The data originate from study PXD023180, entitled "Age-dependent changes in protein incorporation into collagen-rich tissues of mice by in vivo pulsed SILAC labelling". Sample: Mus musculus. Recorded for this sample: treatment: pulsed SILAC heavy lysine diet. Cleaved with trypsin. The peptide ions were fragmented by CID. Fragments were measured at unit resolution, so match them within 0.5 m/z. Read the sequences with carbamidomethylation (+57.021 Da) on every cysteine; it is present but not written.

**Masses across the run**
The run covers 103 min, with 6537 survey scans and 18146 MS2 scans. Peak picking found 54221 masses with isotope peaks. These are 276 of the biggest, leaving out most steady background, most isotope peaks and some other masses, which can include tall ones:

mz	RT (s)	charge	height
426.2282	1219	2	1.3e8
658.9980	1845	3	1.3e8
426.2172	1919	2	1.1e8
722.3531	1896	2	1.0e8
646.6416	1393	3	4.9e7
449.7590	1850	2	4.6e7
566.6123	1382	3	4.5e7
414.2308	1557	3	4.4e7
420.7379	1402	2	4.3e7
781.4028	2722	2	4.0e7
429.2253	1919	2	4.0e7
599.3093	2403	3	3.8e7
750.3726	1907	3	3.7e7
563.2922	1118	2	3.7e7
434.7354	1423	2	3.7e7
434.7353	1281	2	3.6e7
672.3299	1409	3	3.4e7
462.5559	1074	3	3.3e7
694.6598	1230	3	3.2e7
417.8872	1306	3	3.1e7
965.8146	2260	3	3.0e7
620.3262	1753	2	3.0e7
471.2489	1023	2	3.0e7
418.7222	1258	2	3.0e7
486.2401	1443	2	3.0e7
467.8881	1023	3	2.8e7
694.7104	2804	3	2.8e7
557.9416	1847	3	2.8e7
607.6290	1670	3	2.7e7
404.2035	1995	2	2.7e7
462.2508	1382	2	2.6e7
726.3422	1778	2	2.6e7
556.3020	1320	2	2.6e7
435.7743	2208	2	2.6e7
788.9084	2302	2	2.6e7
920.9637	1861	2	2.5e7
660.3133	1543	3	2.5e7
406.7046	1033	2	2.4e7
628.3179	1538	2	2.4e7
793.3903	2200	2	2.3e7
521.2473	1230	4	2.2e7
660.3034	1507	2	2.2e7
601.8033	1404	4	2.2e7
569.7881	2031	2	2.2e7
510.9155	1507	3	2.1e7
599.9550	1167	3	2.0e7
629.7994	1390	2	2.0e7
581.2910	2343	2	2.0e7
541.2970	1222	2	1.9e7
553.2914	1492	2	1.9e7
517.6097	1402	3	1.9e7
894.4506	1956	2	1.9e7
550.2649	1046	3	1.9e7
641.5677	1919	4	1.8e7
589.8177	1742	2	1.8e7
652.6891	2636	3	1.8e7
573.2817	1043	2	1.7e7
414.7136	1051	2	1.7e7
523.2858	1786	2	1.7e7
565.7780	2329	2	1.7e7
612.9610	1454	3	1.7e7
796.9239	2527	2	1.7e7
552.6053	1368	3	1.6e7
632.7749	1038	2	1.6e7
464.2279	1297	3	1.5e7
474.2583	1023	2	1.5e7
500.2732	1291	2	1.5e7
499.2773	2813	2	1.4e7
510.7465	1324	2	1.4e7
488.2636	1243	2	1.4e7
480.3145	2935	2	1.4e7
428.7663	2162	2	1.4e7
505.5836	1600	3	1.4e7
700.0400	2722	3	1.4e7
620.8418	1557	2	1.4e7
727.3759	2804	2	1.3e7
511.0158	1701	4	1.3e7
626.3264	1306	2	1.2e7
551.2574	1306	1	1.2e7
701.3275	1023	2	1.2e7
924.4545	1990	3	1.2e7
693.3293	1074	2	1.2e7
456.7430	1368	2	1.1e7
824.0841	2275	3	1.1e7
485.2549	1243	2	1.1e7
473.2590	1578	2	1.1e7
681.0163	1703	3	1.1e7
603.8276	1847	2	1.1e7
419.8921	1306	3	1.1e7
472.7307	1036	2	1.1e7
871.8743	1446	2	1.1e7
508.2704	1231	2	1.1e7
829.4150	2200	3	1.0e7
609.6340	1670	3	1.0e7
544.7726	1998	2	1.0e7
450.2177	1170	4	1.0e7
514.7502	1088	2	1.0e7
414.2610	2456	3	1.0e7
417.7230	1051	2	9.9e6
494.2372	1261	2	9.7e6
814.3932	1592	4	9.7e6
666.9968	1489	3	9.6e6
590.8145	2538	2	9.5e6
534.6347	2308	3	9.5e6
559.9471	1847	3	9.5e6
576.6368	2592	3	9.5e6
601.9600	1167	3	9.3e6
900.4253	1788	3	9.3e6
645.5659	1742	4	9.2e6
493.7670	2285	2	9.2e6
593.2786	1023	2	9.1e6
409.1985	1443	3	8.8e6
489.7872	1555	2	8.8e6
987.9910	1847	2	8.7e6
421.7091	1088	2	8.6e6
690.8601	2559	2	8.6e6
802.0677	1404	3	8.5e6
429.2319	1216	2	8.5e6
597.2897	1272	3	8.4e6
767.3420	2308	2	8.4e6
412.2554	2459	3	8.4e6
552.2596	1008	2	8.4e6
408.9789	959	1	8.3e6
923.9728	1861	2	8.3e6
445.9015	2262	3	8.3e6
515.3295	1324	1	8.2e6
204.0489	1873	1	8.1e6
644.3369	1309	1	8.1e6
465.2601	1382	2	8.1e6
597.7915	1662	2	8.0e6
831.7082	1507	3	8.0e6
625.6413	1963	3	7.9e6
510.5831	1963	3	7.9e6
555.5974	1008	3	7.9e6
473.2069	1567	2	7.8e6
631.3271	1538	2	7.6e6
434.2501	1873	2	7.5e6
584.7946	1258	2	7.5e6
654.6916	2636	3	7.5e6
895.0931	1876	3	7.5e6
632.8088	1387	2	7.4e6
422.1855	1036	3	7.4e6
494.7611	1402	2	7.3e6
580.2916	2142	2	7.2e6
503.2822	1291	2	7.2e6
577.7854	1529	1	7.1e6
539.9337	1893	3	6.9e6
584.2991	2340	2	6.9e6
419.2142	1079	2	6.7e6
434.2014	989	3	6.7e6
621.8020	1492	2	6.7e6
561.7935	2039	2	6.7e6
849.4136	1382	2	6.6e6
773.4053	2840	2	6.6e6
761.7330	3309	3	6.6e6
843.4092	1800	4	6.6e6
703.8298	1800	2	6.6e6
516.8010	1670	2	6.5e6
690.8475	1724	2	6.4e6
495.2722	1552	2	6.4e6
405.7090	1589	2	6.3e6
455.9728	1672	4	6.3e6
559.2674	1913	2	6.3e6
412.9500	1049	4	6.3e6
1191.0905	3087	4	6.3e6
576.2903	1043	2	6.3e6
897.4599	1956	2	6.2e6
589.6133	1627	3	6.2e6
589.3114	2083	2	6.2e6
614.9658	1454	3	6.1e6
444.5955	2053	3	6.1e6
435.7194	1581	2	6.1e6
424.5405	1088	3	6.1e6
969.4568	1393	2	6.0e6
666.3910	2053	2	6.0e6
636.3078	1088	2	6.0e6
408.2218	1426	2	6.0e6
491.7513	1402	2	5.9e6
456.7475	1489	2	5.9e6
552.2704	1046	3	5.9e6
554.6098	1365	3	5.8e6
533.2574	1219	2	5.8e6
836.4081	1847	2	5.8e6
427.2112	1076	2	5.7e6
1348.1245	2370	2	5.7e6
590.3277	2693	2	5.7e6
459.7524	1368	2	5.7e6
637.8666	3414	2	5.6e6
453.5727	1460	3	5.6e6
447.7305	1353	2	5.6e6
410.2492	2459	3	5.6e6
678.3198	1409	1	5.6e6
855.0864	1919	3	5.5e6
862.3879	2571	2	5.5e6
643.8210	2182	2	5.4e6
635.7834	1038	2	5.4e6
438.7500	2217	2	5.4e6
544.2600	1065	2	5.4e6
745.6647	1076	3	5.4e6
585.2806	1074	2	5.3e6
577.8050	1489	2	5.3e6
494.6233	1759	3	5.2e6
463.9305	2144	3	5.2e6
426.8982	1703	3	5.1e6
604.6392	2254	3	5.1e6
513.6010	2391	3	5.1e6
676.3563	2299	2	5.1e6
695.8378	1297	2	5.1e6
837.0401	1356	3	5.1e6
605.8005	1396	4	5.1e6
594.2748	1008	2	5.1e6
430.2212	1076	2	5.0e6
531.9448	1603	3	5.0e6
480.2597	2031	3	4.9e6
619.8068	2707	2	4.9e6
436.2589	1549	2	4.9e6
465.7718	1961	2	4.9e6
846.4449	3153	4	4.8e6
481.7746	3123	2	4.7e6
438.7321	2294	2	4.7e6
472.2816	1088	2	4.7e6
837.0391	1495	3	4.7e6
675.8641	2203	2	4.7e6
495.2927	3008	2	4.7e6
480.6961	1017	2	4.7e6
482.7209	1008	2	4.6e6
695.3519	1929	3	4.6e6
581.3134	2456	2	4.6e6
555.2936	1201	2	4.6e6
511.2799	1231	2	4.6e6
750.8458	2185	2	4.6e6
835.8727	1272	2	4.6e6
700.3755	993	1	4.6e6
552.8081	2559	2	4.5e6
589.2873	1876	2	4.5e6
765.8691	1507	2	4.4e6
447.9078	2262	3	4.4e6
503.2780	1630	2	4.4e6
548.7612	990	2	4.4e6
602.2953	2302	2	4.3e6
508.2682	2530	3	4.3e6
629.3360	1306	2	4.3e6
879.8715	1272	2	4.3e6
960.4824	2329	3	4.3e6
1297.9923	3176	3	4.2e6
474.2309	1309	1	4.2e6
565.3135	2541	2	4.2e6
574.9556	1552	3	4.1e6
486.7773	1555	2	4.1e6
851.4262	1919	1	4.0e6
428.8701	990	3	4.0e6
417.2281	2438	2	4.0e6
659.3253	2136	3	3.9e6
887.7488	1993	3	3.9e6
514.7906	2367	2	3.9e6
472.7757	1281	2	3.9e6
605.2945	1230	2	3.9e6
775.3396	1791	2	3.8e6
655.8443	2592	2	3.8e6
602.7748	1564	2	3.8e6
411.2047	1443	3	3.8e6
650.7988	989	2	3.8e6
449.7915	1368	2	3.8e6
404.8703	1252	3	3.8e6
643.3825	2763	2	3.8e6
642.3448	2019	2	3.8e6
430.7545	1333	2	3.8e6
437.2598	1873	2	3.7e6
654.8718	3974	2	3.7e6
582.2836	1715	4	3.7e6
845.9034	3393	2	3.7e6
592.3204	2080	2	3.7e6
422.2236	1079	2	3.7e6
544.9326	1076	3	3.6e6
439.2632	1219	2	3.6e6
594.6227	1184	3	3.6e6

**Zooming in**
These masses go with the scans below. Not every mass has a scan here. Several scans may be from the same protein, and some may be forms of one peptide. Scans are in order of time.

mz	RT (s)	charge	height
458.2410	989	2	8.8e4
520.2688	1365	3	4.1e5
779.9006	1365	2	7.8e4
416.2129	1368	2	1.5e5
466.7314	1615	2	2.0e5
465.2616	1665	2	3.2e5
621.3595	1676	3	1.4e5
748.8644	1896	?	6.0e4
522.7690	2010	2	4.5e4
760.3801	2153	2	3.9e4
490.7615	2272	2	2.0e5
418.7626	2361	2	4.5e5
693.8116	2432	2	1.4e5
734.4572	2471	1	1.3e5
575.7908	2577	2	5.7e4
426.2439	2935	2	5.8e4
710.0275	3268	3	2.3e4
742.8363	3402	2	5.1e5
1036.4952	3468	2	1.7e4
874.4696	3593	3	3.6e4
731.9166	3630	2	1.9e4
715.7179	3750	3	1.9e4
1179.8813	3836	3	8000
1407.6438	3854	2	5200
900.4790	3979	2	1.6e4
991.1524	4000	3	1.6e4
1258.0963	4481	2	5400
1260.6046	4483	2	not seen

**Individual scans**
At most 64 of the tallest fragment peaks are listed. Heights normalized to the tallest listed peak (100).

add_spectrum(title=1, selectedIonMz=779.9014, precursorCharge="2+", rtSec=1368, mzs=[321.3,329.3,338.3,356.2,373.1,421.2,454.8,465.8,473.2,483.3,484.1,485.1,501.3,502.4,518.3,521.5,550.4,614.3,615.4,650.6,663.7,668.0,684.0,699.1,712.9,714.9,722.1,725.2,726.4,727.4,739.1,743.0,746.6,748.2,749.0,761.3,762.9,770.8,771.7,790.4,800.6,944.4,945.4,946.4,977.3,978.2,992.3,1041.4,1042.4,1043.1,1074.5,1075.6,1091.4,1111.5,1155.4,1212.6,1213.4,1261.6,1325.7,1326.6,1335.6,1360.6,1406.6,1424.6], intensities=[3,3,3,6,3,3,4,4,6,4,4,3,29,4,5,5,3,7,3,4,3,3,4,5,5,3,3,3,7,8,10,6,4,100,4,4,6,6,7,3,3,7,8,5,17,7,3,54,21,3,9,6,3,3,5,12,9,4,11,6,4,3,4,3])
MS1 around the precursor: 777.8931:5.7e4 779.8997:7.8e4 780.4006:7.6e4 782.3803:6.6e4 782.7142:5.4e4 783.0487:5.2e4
Likeliest peptide: K(+6.02)VLGNPSNEEM(+15.99)NAK(+6.02)
Confidence: almost certain, 99%
Other contenders: -
Explained peaks:
| m/z | ion |
|---|---|
| 338.3 | y3 +NAK(+6.02) |
| 614.3 | y5 +EM(+15.99) |
| 944.4 | y8 +SNE |
| 1041.4 | y9 +P |
| 1155.4 | y10 +N |
| 1212.6 | y11 +G |
| 1325.7 | y12 +L |
| 1424.6 | y13 +V |
| 712.9 | y13++ |
| 518.3 | b5 |
| 615.4 | b6 +P |
| 1074.5 | b10 |
| 1335.6 | b12 +M(+15.99)N |
| 321.3 | y3-NH3 |
| 329.3 | b3-H2O |
| 501.3 | b5-NH3 |
| 502.4 | b5-NH3 M+1 |
| 1042.4 | y9 M+1 |
| 1075.6 | b10 M+1 |
| 1213.4 | y11 M+1 |
| 1326.6 | y12 M+1 |

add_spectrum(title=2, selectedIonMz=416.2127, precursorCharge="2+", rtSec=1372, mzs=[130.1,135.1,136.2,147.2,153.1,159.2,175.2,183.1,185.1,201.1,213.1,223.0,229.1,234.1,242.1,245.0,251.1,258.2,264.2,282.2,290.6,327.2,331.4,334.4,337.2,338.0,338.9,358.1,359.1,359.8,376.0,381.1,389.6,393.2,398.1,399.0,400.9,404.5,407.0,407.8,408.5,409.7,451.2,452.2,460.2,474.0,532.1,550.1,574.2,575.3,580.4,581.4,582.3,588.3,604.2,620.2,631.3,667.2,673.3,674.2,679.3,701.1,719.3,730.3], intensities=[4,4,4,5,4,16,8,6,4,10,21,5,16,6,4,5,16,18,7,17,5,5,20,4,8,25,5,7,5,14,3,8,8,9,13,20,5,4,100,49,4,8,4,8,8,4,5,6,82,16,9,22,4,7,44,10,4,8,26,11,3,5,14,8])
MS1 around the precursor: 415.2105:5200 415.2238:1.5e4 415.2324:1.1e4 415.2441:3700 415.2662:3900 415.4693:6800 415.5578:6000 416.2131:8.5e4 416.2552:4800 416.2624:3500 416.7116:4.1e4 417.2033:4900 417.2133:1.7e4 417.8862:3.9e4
Likeliest peptide: LSGEYEK(+6.02)
Confidence: highly likely, 95%
Other contenders: -
Explained peaks:
| m/z | ion |
|---|---|
| 153.1 | y1 +K(+6.02) |
| 282.2 | y2 +E |
| 574.2 | y4 +EY |
| 631.3 | y5 +G |
| 359.8 | y6++ +S |
| 201.1 | b2 +LS |
| 258.2 | b3 +G |
| 550.1 | b5 +EY |
| 679.3 | b6 +E |
| 135.1 | y1-H2O |
| 264.2 | y2-H2O |
| 183.1 | b2-H2O |
| 407.0 | parent-H2O++ |
| 575.3 | y4 M+1 |

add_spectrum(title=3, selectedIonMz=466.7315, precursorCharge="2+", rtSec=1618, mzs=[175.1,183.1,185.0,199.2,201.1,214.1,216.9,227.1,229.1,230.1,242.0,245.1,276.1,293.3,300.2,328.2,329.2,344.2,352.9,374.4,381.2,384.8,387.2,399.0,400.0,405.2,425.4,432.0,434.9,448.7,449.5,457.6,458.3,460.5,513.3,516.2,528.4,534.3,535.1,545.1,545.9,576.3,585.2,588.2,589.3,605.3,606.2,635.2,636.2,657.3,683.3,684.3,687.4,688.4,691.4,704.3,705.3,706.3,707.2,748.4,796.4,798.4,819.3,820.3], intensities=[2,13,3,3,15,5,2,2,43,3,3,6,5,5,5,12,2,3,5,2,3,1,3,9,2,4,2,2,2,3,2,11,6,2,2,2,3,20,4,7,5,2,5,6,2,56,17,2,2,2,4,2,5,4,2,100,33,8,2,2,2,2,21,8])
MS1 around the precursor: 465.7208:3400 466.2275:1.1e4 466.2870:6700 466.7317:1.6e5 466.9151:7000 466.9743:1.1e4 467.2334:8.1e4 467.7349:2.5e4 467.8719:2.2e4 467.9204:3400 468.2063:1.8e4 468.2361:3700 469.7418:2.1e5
Likeliest peptide: IDVAEEEK
Confidence: almost certain, 99%
Other contenders: -
Explained peaks:
| m/z | ion |
|---|---|
| 276.1 | y2 +EK |
| 405.2 | y3 +E |
| 534.3 | y4 +E |
| 605.3 | y5 +A |
| 704.3 | y6 +V |
| 819.3 | y7 +D |
| 229.1 | b2 +ID |
| 328.2 | b3 +V |
| 528.4 | b5 +AE |
| 657.3 | b6 +E |
| 387.2 | y3-H2O |
| 588.2 | y5-NH3 |
| 687.4 | y6-NH3 |
| 381.2 | b4-H2O |
| 201.1 | a2 |
| 300.2 | a3 |
| 457.6 | parent-H2O++ |
| 535.1 | y4 M+1 |
| 589.3 | y5-NH3 M+1 |
| 606.2 | y5 M+1 |
| 705.3 | y6 M+1 |
| 820.3 | y7 M+1 |

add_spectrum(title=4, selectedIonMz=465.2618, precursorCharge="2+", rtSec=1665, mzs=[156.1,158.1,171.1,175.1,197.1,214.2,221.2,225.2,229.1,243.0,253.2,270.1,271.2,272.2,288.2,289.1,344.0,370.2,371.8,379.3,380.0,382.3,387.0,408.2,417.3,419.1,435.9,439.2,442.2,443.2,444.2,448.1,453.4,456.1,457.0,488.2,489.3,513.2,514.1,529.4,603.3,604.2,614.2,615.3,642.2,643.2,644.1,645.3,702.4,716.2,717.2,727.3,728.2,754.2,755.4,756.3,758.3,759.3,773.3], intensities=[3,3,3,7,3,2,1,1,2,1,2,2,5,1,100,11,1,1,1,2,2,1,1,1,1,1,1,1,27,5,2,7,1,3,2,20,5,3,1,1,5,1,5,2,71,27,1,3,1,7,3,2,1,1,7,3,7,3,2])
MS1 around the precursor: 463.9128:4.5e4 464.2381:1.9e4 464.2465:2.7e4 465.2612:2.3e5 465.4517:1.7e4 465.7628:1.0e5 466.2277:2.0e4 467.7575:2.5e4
Likeliest peptide: GRLDAELR
Confidence: almost certain, 99%
Other contenders: -
Explained peaks:
| m/z | ion |
|---|---|
| 175.1 | y1 +R |
| 288.2 | y2 +L |
| 488.2 | y4 +AE |
| 603.3 | y5 +D |
| 214.2 | b2 +GR |
| 442.2 | b4 +LD |
| 513.2 | b5 +A |
| 642.2 | b6 +E |
| 755.4 | b7 +L |
| 158.1 | y1-NH3 |
| 271.2 | y2-NH3 |
| 197.1 | b2-NH3 |
| 614.2 | a6 |
| 443.2 | b4 M+1 |
| 489.3 | y4 M+1 |
| 514.1 | b5 M+1 |
| 604.2 | y5 M+1 |
| 643.2 | b6 M+1 |
| 756.3 | b7 M+1 |

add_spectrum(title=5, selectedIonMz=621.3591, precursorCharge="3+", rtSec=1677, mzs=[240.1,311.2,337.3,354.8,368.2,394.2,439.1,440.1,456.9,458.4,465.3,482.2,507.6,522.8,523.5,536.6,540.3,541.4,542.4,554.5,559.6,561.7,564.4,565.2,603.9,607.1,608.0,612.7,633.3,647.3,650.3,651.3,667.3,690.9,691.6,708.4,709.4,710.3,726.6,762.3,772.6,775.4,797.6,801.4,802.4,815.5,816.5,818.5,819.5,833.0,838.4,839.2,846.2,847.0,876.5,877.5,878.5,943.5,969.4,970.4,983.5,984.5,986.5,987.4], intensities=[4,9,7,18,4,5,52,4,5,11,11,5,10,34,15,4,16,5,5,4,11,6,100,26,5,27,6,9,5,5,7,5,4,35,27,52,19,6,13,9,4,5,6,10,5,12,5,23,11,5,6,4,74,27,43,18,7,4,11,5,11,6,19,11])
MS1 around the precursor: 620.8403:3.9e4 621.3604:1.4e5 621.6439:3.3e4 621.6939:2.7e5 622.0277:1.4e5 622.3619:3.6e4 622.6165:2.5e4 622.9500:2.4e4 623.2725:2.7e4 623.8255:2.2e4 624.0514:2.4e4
Likeliest peptide: (+43.01)-KPAAAPAPAPAPAPAPAKPK
Confidence: highly likely, 85%
Other contenders: -
Explained peaks:
| m/z | ion |
|---|---|
| 540.3 | y5 |
| 708.4 | y7 +PA |
| 354.8 | y7++ |
| 876.5 | y9 +PA |
| 522.8 | y11++ +PA |
| 607.1 | y13++ +PA |
| 690.9 | y15++ +PA |
| 726.6 | y16++ +A |
| 797.6 | y18++ +AA |
| 846.2 | y19++ +P |
| 564.4 | y19+++ |
| 482.2 | b5 |
| 650.3 | b7 +PA |
| 818.5 | b9 +PA |
| 458.4 | b10++ +P |
| 986.5 | b11 +A |
| 394.2 | b4-NH3 |
| 969.4 | b11-NH3 |
| 465.3 | b5-NH3 or y10-H2O++ |
| 762.3 | y17++ or y8-NH3 |
| 541.4 | y5 M+1 |
| 709.4 | y7 M+1 |
| 819.5 | b9 M+1 |
| 877.5 | y9 M+1 |
| 970.4 | b11-NH3 M+1 |
| 987.4 | b11 M+1 |

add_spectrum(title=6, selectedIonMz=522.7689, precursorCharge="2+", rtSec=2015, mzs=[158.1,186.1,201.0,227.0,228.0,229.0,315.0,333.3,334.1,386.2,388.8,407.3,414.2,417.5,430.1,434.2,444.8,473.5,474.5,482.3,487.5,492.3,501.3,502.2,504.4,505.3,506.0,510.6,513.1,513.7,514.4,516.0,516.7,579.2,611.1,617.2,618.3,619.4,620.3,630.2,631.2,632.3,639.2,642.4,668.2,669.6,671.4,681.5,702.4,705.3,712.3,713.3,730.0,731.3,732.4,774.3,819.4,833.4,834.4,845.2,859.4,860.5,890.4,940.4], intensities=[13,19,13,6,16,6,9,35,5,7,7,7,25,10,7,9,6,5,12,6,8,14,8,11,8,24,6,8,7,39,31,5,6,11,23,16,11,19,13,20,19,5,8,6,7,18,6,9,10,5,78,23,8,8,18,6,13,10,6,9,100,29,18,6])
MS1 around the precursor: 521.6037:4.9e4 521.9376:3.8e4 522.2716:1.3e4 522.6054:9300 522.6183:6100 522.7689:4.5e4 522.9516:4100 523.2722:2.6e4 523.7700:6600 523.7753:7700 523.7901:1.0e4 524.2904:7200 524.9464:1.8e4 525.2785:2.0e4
Likeliest peptide: NAFTEEVTK(+6.02)
Confidence: almost certain, 98%
Other contenders: -
Explained peaks:
| m/z | ion |
|---|---|
| 482.3 | y4 |
| 712.3 | y6 +TE |
| 859.4 | y7 +F |
| 430.1 | y7++ |
| 186.1 | b2 +NA |
| 333.3 | b3 +F |
| 434.2 | b4 +T |
| 774.3 | b7-NH3 |
| 158.1 | a2 |
| 513.7 | parent-H2O++ |
| 713.3 | y6 M+1 |
| 860.5 | y7 M+1 |

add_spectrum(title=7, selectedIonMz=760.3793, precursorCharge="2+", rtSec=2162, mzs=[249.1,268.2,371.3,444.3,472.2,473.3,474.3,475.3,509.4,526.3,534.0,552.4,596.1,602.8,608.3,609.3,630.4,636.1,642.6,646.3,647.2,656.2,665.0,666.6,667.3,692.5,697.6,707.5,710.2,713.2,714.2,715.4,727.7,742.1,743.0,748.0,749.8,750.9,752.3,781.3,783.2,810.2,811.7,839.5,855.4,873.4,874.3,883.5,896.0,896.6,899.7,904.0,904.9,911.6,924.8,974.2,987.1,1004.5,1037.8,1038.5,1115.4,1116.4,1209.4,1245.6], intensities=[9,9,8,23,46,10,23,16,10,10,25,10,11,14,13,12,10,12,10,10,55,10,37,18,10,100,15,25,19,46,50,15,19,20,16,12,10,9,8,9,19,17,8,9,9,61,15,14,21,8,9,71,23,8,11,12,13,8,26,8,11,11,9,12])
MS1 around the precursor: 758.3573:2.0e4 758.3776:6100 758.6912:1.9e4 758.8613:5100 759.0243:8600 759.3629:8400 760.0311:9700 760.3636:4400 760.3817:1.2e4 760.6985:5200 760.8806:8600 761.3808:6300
Likeliest peptide: YLQEIYNSNNQK(+6.02)
Confidence: almost certain, 98%
Other contenders: -
Explained peaks:
| m/z | ion |
|---|---|
| 596.1 | y5 |
| 710.2 | y6 +N |
| 873.4 | y7 +Y |
| 1115.4 | y9 +EI |
| 647.2 | b5 |
| 810.2 | b6 +Y |
| 249.1 | a2 |
| 874.3 | y7 M+1 |

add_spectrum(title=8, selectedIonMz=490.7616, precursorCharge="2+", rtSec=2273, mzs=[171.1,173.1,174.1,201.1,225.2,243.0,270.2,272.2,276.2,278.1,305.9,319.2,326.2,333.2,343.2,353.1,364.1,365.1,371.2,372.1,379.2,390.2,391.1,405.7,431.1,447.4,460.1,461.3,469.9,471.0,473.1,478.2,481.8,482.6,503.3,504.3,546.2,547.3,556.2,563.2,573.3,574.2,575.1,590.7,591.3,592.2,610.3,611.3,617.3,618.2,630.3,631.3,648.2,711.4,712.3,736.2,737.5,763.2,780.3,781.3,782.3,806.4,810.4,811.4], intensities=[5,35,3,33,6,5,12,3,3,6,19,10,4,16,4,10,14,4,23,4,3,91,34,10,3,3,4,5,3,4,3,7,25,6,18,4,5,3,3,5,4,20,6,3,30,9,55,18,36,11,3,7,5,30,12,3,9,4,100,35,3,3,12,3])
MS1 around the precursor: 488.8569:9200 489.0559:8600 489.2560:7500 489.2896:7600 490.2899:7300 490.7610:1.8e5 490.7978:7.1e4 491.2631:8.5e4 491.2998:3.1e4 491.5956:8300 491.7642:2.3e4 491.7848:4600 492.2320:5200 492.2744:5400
Likeliest peptide: SLYNLGGTR
Confidence: almost certain, 99%
Other contenders: -
Explained peaks:
| m/z | ion |
|---|---|
| 276.2 | y2 +TR |
| 333.2 | y3 +G |
| 390.2 | y4 +G |
| 503.3 | y5 +L |
| 617.3 | y6 +N |
| 780.3 | y7 +Y |
| 201.1 | b2 +SL |
| 364.1 | b3 +Y |
| 478.2 | b4 +N |
| 591.3 | b5 +L |
| 806.4 | b8 +GGT |
| 461.3 | b4-NH3 |
| 573.3 | b5-H2O |
| 630.3 | b6-H2O |
| 631.3 | b6-NH3 |
| 173.1 | a2 |
| 481.8 | parent-H2O++ |
| 365.1 | b3 M+1 |
| 391.1 | y4 M+1 |
| 504.3 | y5 M+1 |
| 592.2 | b5 M+1 |
| 618.2 | y6 M+1 |
| 781.3 | y7 M+1 |

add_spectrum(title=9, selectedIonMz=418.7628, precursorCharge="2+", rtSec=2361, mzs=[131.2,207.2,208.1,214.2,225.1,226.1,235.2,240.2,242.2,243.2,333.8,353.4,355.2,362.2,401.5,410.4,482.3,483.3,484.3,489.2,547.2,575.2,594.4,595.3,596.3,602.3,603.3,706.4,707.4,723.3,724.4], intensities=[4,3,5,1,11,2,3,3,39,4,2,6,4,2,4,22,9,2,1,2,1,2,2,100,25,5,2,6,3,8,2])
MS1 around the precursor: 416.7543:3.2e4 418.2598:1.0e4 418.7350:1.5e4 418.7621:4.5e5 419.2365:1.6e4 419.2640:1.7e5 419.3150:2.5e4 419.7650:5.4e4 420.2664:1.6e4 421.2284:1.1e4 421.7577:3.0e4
Likeliest peptide: AVAEILSK(+6.02)
Confidence: about even, 50%
Other contenders: -
Explained peaks:
| m/z | ion |
|---|---|
| 240.2 | y2 +SK(+6.02) |
| 595.3 | y5 +EIL |
| 242.2 | b3 +AVA |
| 214.2 | a3 |
| 596.3 | y5 M+1 |

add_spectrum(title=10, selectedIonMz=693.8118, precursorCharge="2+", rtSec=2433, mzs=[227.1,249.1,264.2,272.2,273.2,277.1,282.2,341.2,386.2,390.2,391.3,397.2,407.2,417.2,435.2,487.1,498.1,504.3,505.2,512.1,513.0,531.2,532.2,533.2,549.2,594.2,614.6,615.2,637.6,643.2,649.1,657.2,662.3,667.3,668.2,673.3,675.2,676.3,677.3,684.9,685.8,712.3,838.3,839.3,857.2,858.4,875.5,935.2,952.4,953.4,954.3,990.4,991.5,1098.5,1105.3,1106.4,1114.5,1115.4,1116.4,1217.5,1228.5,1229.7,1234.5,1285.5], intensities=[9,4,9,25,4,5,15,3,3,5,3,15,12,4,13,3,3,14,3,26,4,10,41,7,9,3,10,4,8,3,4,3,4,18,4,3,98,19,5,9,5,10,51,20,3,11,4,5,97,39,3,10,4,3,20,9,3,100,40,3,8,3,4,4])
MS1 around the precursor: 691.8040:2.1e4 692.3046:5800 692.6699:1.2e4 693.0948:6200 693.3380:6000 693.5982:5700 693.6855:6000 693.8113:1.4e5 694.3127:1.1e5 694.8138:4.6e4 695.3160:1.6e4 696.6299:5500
Likeliest peptide: TGLYNYYDDEK(+6.02)
Confidence: almost certain, 99%
Other contenders: -
Explained peaks:
| m/z | ion |
|---|---|
| 282.2 | y2 +EK(+6.02) |
| 397.2 | y3 +D |
| 512.1 | y4 +D |
| 675.2 | y5 +Y |
| 838.3 | y6 +Y |
| 952.4 | y7 +N |
| 1115.4 | y8 +Y |
| 1228.5 | y9 +L |
| 1285.5 | y10 +G |
| 643.2 | y10++ |
| 272.2 | b3 +TGL |
| 435.2 | b4 +Y |
| 549.2 | b5 +N |
| 712.3 | b6 +Y |
| 875.5 | b7 +Y |
| 990.4 | b8 +D |
| 1105.3 | b9 +D |
| 1234.5 | b10 +E |
| 264.2 | y2-H2O |
| 657.2 | y5-H2O |
| 417.2 | b4-H2O |
| 531.2 | b5-H2O |
| 532.2 | b5-NH3 |
| 858.4 | b7-NH3 |
| 1217.5 | b10-NH3 |
| 407.2 | a4 |
| 684.9 | parent-H2O++ |
| 513.0 | y4 M+1 |
| 533.2 | b5-NH3 M+1 |
| 676.3 | y5 M+1 |
| 839.3 | y6 M+1 |
| 953.4 | y7 M+1 |
| 991.5 | b8 M+1 |
| 1106.4 | b9 M+1 |
| 1116.4 | y8 M+1 |
| 1229.7 | y9 M+1 |

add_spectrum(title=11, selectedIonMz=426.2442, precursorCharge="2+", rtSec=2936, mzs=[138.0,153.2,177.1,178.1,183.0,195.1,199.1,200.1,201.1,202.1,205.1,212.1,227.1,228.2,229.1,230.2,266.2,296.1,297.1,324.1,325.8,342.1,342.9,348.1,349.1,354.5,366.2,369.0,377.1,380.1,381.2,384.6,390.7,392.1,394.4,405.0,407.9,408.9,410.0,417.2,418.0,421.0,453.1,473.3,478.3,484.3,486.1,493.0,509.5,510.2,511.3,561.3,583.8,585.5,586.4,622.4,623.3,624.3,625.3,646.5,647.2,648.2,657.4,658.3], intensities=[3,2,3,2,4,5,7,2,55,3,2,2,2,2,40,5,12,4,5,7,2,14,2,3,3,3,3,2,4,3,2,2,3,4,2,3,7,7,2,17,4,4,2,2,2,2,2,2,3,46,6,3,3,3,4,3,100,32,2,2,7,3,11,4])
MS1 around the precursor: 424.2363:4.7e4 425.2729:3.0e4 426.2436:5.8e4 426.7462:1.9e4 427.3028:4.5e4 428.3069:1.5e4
Likeliest peptide: DLIEDLK(+6.02)
Confidence: almost certain, 99%
Other contenders: -
Explained peaks:
| m/z | ion |
|---|---|
| 153.2 | y1 +K(+6.02) |
| 266.2 | y2 +L |
| 381.2 | y3 +D |
| 510.2 | y4 +E |
| 623.3 | y5 +I |
| 229.1 | b2 +DL |
| 342.1 | b3 +I |
| 324.1 | b3-H2O |
| 201.1 | a2 |
| 417.2 | parent-H2O++ |
| 511.3 | y4 M+1 |
| 624.3 | y5 M+1 |

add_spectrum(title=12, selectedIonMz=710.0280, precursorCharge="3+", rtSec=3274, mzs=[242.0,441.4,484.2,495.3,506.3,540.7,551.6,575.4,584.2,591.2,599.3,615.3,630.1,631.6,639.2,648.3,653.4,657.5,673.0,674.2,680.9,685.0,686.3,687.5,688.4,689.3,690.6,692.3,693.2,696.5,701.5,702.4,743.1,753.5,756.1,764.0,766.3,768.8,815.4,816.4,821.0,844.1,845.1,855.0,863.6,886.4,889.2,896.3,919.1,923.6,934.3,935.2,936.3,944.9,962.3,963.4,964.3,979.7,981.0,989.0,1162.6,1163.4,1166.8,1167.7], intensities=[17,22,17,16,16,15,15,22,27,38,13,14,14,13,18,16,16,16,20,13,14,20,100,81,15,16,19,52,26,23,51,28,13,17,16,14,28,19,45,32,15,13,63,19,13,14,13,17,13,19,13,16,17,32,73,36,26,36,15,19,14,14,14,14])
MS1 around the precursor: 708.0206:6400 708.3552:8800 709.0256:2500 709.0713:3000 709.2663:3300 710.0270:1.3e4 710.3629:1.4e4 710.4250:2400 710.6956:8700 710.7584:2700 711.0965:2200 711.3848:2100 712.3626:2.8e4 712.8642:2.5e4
Likeliest peptide: SLQDM(+15.99)K(+6.02)LQSLFESPDFSK(+6.02)
Confidence: almost certain, 99%
Other contenders: -
Explained peaks:
| m/z | ion |
|---|---|
| 599.3 | y5 |
| 686.3 | y6 +S |
| 815.4 | y7 +E |
| 962.3 | y8 +F |
| 1162.6 | y10 +SL |
| 591.2 | b5 |
| 1166.8 | b10 |
| 657.5 | b11++ +F |
| 944.9 | b16++ |
| 979.7 | b17-H2O++ |
| 484.2 | y4-H2O or b8++ |
| 963.4 | y8 M+1 |

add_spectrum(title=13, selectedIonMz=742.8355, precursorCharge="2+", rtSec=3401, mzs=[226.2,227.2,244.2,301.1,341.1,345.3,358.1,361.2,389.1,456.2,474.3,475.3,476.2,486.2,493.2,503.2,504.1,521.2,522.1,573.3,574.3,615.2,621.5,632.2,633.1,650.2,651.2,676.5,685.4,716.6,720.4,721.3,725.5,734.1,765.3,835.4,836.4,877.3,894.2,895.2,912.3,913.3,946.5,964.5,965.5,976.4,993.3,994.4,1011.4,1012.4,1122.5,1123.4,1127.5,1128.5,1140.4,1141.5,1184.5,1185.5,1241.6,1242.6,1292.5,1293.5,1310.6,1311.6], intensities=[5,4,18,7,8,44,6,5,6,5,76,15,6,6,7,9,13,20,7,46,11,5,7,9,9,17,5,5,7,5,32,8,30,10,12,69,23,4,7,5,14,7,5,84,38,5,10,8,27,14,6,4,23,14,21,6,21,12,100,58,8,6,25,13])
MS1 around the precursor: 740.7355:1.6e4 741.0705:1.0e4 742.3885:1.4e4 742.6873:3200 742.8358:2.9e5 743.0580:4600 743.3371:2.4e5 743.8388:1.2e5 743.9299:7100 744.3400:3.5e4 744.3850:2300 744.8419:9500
Likeliest peptide: DQGGYEDFVEGLR
Confidence: almost certain, 99%
Other contenders: -
Explained peaks:
| m/z | ion |
|---|---|
| 345.3 | y3 +GLR |
| 474.3 | y4 +E |
| 573.3 | y5 +V |
| 720.4 | y6 +F |
| 835.4 | y7 +D |
| 964.5 | y8 +E |
| 1127.5 | y9 +Y |
| 1184.5 | y10 +G |
| 1241.6 | y11 +G |
| 621.5 | y11++ |
| 685.4 | y12++ +Q |
| 244.2 | b2 +DQ |
| 301.1 | b3 +G |
| 358.1 | b4 +G |
| 521.2 | b5 +Y |
| 650.2 | b6 +E |
| 765.3 | b7 +D |
| 912.3 | b8 +F |
| 1011.4 | b9 +V |
| 1140.4 | b10 +E |
| 1310.6 | b12 +GL |
| 456.2 | y4-H2O |
| 946.5 | y8-H2O |
| 226.2 | b2-H2O |
| 341.1 | b4-NH3 |
| 503.2 | b5-H2O |
| 504.1 | b5-NH3 |
| 632.2 | b6-H2O |
| 993.3 | b9-H2O |
| 1122.5 | b10-H2O |
| 1292.5 | b12-H2O |
| 493.2 | a5 |
| 734.1 | parent-H2O++ |
| 475.3 | y4 M+1 |
| 522.1 | b5 M+1 |
| 574.3 | y5 M+1 |
| 651.2 | b6 M+1 |
| 721.3 | y6 M+1 |
| 836.4 | y7 M+1 |
| 913.3 | b8 M+1 |
| 965.5 | y8 M+1 |
| 1012.4 | b9 M+1 |
| 1128.5 | y9 M+1 |
| 1141.5 | b10 M+1 |
| 1185.5 | y10 M+1 |
| 1242.6 | y11 M+1 |
| 1311.6 | b12 M+1 |

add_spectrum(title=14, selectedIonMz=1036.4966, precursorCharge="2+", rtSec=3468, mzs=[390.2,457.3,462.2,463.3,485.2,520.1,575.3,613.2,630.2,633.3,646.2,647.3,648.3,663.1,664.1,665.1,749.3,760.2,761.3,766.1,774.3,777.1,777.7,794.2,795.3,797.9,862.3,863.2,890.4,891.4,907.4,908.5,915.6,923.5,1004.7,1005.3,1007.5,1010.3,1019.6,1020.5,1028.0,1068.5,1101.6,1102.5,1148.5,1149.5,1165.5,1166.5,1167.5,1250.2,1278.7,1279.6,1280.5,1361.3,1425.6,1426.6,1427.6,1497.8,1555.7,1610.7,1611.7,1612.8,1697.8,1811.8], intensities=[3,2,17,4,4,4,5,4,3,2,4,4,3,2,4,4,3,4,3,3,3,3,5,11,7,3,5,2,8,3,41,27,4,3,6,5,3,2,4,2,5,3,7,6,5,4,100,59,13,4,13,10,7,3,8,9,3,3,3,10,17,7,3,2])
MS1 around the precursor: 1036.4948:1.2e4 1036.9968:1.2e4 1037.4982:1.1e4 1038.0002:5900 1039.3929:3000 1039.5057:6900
Likeliest peptide: IEFEQFLPM(+15.99)M(+15.99)QAISNNK
Confidence: almost certain, 99%
Other contenders: -
Explained peaks:
| m/z | ion |
|---|---|
| 462.2 | y4 |
| 575.3 | y5 +I |
| 646.2 | y6 +A |
| 774.3 | y7 +Q |
| 1068.5 | y9 +M(+15.99)M(+15.99) |
| 1165.5 | y10 +P |
| 1278.7 | y11 +L |
| 1425.6 | y12 +F |
| 390.2 | b3 +IEF |
| 794.2 | b6 +EQF |
| 907.4 | b7 +L |
| 1426.6 | b11 |
| 1497.8 | b12 +A |
| 1610.7 | b13 +I |
| 1697.8 | b14 +S |
| 1148.5 | y10-NH3 |
| 630.2 | b5-NH3 |
| 890.4 | b7-NH3 |
| 463.3 | y4 M+1 |
| 795.3 | b6 M+1 |
| 891.4 | b7-NH3 M+1 |
| 908.5 | b7 M+1 |
| 1149.5 | y10-NH3 M+1 |
| 1166.5 | y10 M+1 |
| 1279.6 | y11 M+1 |
| 1427.6 | b11 M+1 |

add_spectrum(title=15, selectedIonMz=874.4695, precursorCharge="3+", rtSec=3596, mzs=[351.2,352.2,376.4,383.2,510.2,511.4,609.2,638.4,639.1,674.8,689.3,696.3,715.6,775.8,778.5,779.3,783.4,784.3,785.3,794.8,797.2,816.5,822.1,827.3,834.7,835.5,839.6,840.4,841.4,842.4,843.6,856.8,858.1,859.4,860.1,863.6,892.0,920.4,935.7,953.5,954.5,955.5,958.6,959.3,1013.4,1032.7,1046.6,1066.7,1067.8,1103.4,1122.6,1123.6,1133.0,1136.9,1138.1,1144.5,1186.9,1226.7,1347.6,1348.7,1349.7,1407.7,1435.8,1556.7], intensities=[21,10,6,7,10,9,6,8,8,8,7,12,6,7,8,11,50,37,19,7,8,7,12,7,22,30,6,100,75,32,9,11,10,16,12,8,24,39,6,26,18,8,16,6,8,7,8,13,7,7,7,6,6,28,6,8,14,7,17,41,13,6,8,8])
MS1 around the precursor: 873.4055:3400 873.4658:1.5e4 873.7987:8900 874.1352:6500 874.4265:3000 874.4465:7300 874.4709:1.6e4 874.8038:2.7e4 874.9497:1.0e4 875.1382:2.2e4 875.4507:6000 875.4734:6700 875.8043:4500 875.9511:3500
Likeliest peptide: DFIYVSQDPK(+6.02)DQLLLGPTYATPK(+6.02)
Confidence: highly likely, 90%
Other contenders: -
Explained peaks:
| m/z | ion |
|---|---|
| 351.2 | y3 +TPK(+6.02) |
| 783.4 | y7 |
| 840.4 | y8 +G |
| 953.5 | y9 +L |
| 1066.7 | y10 +L |
| 779.3 | y14++ |
| 827.3 | y15++ +P |
| 638.4 | b5 |
| 778.5 | b13++ |
| 834.7 | b14++ +L |
| 920.4 | b16++ +LG |
| 1186.9 | b21++ |
| 954.5 | y9 M+1 |
| 1067.8 | y10 M+1 |

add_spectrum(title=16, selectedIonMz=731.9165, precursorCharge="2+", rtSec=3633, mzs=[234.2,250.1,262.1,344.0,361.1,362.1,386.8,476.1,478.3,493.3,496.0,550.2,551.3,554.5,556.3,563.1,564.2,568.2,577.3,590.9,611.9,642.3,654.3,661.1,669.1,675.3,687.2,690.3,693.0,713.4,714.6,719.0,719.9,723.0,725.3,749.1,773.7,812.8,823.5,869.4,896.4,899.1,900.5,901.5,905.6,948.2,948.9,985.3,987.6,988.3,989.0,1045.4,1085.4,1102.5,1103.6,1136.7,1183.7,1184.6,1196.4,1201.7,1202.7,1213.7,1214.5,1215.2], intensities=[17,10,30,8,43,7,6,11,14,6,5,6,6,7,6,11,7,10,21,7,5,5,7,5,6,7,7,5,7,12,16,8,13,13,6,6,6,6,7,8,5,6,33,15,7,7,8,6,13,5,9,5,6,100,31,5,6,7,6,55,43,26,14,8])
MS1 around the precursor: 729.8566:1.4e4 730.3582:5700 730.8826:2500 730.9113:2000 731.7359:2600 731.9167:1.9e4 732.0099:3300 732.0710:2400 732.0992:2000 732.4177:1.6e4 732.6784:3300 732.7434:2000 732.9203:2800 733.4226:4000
Likeliest peptide: NFVDSPIIVDIPK(+6.02)
Confidence: almost certain, 99%
Other contenders: -
Explained peaks:
| m/z | ion |
|---|---|
| 250.1 | y2 +PK(+6.02) |
| 478.3 | y4 +DI |
| 577.3 | y5 +V |
| 900.5 | y8 +PII |
| 987.6 | y9 +S |
| 1102.5 | y10 +D |
| 1201.7 | y11 +V |
| 262.1 | b2 +NF |
| 361.1 | b3 +V |
| 476.1 | b4 +D |
| 563.1 | b5 +S |
| 1213.7 | b11 |
| 1183.7 | y11-H2O |
| 1184.6 | y11-NH3 |
| 344.0 | b3-NH3 |
| 642.3 | b6-H2O |
| 869.4 | b8-NH3 |
| 234.2 | a2 |
| 723.0 | parent-H2O++ |
| 362.1 | b3 M+1 |
| 901.5 | y8 M+1 |
| 1103.6 | y10 M+1 |
| 1202.7 | y11 M+1 |
| 1214.5 | b11 M+1 |

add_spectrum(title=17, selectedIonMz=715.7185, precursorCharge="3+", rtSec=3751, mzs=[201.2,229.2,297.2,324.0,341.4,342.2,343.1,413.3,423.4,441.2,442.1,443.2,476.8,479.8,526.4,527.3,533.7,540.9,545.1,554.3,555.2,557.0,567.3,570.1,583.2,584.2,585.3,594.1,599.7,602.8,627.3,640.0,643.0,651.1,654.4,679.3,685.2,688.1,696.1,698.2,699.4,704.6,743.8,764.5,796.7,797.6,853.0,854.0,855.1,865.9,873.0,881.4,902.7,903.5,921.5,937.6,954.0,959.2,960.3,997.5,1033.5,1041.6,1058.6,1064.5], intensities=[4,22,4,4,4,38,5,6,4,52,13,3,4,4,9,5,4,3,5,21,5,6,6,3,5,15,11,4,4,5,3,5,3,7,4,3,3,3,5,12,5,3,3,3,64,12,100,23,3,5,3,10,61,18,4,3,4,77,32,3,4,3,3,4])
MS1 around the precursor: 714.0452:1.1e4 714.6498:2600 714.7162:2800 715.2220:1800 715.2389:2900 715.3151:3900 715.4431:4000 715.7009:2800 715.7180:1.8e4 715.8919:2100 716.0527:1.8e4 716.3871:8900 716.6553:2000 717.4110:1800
Likeliest peptide: DILVLPLDLTDTSSHEAATK(+6.02)
Confidence: highly likely, 90%
Other contenders: -
Explained peaks:
| m/z | ion |
|---|---|
| 796.7 | y15++ |
| 853.0 | y16++ +L |
| 902.7 | y17++ +V |
| 959.2 | y18++ +L |
| 229.2 | b2 +DI |
| 342.2 | b3 +L |
| 441.2 | b4 +V |
| 554.3 | b5 +L |
| 764.5 | b7 +PL |
| 526.4 | a5 or y10++ |
| 442.1 | b4 M+1 |
| 555.2 | b5 M+1 |

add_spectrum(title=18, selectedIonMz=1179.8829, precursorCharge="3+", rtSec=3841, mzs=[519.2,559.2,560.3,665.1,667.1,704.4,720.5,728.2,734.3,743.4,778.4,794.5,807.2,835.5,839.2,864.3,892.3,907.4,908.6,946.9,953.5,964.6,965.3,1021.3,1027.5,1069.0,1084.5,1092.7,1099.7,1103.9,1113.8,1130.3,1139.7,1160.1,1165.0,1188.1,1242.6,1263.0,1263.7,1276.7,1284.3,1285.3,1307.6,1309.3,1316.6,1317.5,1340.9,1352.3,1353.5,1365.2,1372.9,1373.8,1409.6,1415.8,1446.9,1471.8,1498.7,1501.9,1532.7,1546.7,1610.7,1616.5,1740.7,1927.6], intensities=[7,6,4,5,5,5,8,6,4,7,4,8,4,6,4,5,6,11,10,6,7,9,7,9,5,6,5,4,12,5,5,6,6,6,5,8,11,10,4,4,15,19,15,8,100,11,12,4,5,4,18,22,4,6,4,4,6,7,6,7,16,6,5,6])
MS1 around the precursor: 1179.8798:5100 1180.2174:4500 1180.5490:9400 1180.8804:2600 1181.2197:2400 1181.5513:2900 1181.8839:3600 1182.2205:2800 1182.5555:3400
Against scan 14, the neutral mass is about 1465.65 Da heavier. Shared peaks include scan 14's b6, b7 and b13.
Likeliest peptide: IEFEQFLPM(+15.99)M(+15.99)QAISNNKDQGGYEDFVEGLR
Confidence: highly likely, 90%
Other contenders: -
Explained peaks:
| m/z | ion |
|---|---|
| 720.5 | y6 |
| 835.5 | y7 +D |
| 864.3 | y15++ |
| 1021.3 | y18++ +ISN |
| 1372.9 | y24++ |
| 519.2 | b4 |
| 794.5 | b6 +QF |
| 907.4 | b7 +L |
| 1610.7 | b13 |
| 1027.5 | b17++ |
| 1352.3 | b23++ |
| 1532.7 | b26++ +DFV |
| 964.6 | y8 or y17++ |

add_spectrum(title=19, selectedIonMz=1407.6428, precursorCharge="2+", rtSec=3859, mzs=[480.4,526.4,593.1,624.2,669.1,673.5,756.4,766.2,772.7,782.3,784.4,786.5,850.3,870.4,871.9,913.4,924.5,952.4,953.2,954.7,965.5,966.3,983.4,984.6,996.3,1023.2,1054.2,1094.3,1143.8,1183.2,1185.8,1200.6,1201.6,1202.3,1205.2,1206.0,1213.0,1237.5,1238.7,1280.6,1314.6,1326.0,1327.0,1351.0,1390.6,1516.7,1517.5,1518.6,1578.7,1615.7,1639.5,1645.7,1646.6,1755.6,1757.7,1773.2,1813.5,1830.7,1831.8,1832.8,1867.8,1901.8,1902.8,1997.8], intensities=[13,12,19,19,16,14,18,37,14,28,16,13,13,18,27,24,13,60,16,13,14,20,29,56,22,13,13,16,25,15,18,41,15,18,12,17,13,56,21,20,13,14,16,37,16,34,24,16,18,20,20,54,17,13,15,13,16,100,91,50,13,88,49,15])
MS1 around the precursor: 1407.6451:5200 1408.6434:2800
Likeliest peptide: EEEVEALLAGQEDSNGCINYEAFVK
Confidence: highly likely, 90%
Other contenders: -
Explained peaks:
| m/z | ion |
|---|---|
| 756.4 | y6 |
| 870.4 | y7 +N |
| 983.4 | y8 +I |
| 1200.6 | y10 +GC |
| 1314.6 | y11 +N |
| 1516.7 | y13 +DS |
| 1645.7 | y14 +E |
| 1830.7 | y16 +GQ |
| 1901.8 | y17 +A |
| 913.4 | b8 |
| 984.6 | b9 +A |
| 965.5 | y8-H2O |
| 1205.2 | y22-H2O++ |
| 782.3 | b7-H2O |
| 1280.6 | b12-H2O |
| 1201.6 | y10 M+1 |
| 1517.5 | y13 M+1 |
| 1646.6 | y14 M+1 |
| 1902.8 | y17 M+1 |

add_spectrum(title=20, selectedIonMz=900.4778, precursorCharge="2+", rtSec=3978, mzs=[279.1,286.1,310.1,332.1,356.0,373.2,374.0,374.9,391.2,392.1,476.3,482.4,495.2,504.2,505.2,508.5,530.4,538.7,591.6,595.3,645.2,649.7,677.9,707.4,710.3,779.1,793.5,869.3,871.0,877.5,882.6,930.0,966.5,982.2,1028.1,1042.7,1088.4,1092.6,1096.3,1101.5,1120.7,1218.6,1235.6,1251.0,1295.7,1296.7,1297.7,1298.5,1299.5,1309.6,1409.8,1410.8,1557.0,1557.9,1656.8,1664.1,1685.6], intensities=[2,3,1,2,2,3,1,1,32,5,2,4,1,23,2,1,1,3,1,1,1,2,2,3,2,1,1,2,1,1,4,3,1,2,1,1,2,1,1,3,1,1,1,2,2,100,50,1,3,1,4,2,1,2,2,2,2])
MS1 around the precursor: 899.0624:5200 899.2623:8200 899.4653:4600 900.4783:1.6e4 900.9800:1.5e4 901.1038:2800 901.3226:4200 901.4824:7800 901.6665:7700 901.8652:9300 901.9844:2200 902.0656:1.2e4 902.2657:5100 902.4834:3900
Likeliest peptide: NEFIPTNFEILSLEK(+6.02)
Confidence: almost certain, 99%
Other contenders: -
Explained peaks:
| m/z | ion |
|---|---|
| 482.4 | y4 |
| 1296.7 | y11 |
| 1409.8 | y12 +I |
| 391.2 | b3 +NEF |
| 504.2 | b4 +I |
| 373.2 | b3-H2O |
| 392.1 | b3 M+1 |
| 505.2 | b4 M+1 |
| 1297.7 | y11 M+1 |
| 1410.8 | y12 M+1 |

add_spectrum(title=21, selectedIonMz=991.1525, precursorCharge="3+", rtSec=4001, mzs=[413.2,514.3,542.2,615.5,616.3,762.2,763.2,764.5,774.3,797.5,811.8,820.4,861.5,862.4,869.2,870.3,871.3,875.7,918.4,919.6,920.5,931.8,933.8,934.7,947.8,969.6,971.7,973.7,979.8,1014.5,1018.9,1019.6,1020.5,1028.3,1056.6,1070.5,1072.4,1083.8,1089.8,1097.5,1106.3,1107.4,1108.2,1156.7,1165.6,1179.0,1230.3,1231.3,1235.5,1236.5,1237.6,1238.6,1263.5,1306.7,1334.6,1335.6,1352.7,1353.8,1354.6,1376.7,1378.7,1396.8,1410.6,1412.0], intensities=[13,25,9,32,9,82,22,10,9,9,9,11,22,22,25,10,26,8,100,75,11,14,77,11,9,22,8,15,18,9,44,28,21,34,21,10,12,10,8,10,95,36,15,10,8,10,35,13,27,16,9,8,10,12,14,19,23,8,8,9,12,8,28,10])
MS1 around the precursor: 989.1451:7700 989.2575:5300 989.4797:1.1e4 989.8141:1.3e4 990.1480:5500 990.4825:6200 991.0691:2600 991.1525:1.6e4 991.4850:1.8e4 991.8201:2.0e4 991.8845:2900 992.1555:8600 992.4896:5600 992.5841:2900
Likeliest peptide: DPTNIK(+6.02)WGEAGAEYVVESTGVFTTMEK(+6.02)
Confidence: highly likely, 90%
Other contenders: -
Explained peaks:
| m/z | ion |
|---|---|
| 413.2 | y3 +MEK(+6.02) |
| 514.3 | y4 +T |
| 615.5 | y5 +T |
| 762.2 | y6 +F |
| 1235.5 | y11 |
| 1334.6 | y12 +V |
| 869.2 | b16++ |
| 933.8 | b17++ +E |
| 1179.0 | b22++ |
| 1410.6 | b26++ |
| 861.5 | y7 or b7 |
| 918.4 | y8 or b8 |
| 616.3 | y5 M+1 |
| 763.2 | y6 M+1 |
| 1236.5 | y11 M+1 |

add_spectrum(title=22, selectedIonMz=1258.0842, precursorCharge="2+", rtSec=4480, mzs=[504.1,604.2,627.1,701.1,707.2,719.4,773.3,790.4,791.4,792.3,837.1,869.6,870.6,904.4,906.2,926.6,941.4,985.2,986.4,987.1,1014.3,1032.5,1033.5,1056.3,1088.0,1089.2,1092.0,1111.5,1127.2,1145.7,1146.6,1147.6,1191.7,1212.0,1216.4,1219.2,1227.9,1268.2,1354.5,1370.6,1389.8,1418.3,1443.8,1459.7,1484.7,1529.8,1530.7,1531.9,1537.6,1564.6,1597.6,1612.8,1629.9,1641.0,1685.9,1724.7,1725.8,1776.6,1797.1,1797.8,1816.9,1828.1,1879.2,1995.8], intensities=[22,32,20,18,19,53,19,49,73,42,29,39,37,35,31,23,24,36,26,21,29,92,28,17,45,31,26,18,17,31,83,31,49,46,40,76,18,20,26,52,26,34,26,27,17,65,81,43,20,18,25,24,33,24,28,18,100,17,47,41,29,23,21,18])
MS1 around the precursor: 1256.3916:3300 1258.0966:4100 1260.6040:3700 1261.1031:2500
Likeliest peptide: DQAQ(+0.98)EDAQVAAEILEIADTPSGDK
Confidence: less likely, 15%
Other contenders: DQ(+0.98)AQEDAQVAAEILEIADTPSGDK - less likely, 15%; DQAQEDAQ(+0.98)VAAEILEIADTPSGDK - less likely, 5%
The peaks do not settle the modification site.
Explained peaks (first sequence):
| m/z | ion |
|---|---|
| 604.2 | y6 |
| 719.4 | y7 +D |
| 790.4 | y8 +A |
| 1032.5 | y10 +EI |
| 1145.7 | y11 +L |
| 1529.8 | y15 |
| 986.4 | b9 |
| 1370.6 | b13 |
| 1612.8 | b15 +LE |
| 1725.8 | b16 +I |
| 773.3 | y8-NH3 |
| 1111.5 | b11-NH3 |
| 1995.8 | b19-NH3 |
| 1033.5 | y10 M+1 |

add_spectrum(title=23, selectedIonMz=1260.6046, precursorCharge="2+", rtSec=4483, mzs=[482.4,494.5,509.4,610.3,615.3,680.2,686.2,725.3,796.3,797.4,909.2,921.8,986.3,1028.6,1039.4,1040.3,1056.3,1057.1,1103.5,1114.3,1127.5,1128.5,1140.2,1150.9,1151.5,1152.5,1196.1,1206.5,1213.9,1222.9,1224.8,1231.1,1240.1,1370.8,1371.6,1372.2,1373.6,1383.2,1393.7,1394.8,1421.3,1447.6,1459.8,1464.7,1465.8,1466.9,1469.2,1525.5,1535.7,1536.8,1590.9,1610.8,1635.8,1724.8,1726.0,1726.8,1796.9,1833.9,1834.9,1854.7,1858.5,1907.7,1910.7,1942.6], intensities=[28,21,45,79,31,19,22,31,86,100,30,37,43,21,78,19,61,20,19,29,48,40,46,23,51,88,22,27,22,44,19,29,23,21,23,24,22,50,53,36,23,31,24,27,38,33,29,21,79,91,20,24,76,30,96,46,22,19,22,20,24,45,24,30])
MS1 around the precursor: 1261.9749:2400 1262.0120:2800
Likeliest peptide: DQAQEDAQVAAEILEIADTPSGDK(+6.02)
Confidence: almost certain, 99%
Other contenders: -
Explained peaks:
| m/z | ion |
|---|---|
| 509.4 | y5 |
| 610.3 | y6 +T |
| 725.3 | y7 +D |
| 796.3 | y8 +A |
| 1151.5 | y11 +LEI |
| 1393.7 | y13 +EI |
| 1464.7 | y14 +A |
| 1535.7 | y15 +A |
| 1833.9 | y18 +AQV |
| 1103.5 | y21++ +QED |
| 1127.5 | b11 |
| 1724.8 | b16 |
| 1039.4 | b10-NH3 or y20++ |
| 1128.5 | b11 M+1 |
| 1394.8 | y13 M+1 |
| 1536.8 | y15 M+1 |
| 1834.9 | y18 M+1 |

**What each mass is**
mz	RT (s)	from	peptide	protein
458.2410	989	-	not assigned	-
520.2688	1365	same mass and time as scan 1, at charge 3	K(+6.02)VLGNPSNEEM(+15.99)NAK(+6.02)	Myl1
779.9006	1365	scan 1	K(+6.02)VLGNPSNEEM(+15.99)NAK(+6.02)	Myl1
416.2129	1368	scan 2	LSGEYEK(+6.02)	Hspa4
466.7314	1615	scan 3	IDVAEEEK	Tnni2
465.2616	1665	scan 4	GRLDAELR	Krt75 (or a close relative)
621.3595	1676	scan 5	(+43.01)-KPAAAPAPAPAPAPAPAKPK	Myl1
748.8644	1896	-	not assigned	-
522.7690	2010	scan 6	NAFTEEVTK(+6.02)	Dhrs7
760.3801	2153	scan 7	YLQEIYNSNNQK(+6.02)	Fgg
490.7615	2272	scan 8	SLYNLGGTR	Krt75 (or a close relative)
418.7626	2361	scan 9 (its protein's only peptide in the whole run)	AVAEILSK(+6.02) (only a guess)	Sh3gl3, if the peptide is right (rests on one peptide)
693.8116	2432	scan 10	TGLYNYYDDEK(+6.02)	Serpinh1
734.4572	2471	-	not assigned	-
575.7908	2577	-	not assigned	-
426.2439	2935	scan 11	DLIEDLK(+6.02)	Anxa6 (or a close relative)
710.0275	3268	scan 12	SLQDM(+15.99)K(+6.02)LQSLFESPDFSK(+6.02)	Serpinf1
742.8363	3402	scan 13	DQGGYEDFVEGLR	Myl1
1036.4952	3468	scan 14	IEFEQFLPM(+15.99)M(+15.99)QAISNNK	Myl1
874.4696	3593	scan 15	DFIYVSQDPK(+6.02)DQLLLGPTYATPK(+6.02)	Hadhb
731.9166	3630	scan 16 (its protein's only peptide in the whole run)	NFVDSPIIVDIPK(+6.02)	Gba1 (rests on one peptide)
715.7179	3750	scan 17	DILVLPLDLTDTSSHEAATK(+6.02)	Dhrs7
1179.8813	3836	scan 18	IEFEQFLPM(+15.99)M(+15.99)QAISNNKDQGGYEDFVEGLR	Myl1
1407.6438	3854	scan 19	EEEVEALLAGQEDSNGCINYEAFVK	Myl1
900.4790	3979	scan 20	NEFIPTNFEILSLEK(+6.02)	Ide
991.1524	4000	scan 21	DPTNIK(+6.02)WGEAGAEYVVESTGVFTTMEK(+6.02)	Gapdh
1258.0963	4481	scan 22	DQAQ(+0.98)EDAQVAAEILEIADTPSGDK (only a guess)	Anxa6, if the peptide is right
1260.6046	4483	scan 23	DQAQEDAQVAAEILEIADTPSGDK(+6.02)	Anxa6

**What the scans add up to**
- Scans 1, 5, 13, 14, 18 and 19: 6 peptides of Myosin light chain 1/3, skeletal muscle isoform (Myl1, P05977). These scans cover residues 9-28, 87-100, 102-131 and 159-183 of its 188 residues.
- Scans 4 and 8: 2 peptides of Keratin, type II cytoskeletal 75 (Krt75, Q8BGZ7). These scans cover residues 61-69 and 220-227 of its 551 residues.
- Scans 6 and 17: 2 peptides of Dehydrogenase/reductase SDR family member 7 (Dhrs7, Q9CXR1). These scans cover residues 104-123 and 244-252 of its 338 residues.
- Scans 11 and 23: 2 peptides of Annexin A6 (Anxa6, P14824). These scans cover residues 69-75 and 517-540 of its 673 residues. 1 of the peptides could also come from a close relative. Scan 22 may belong here too.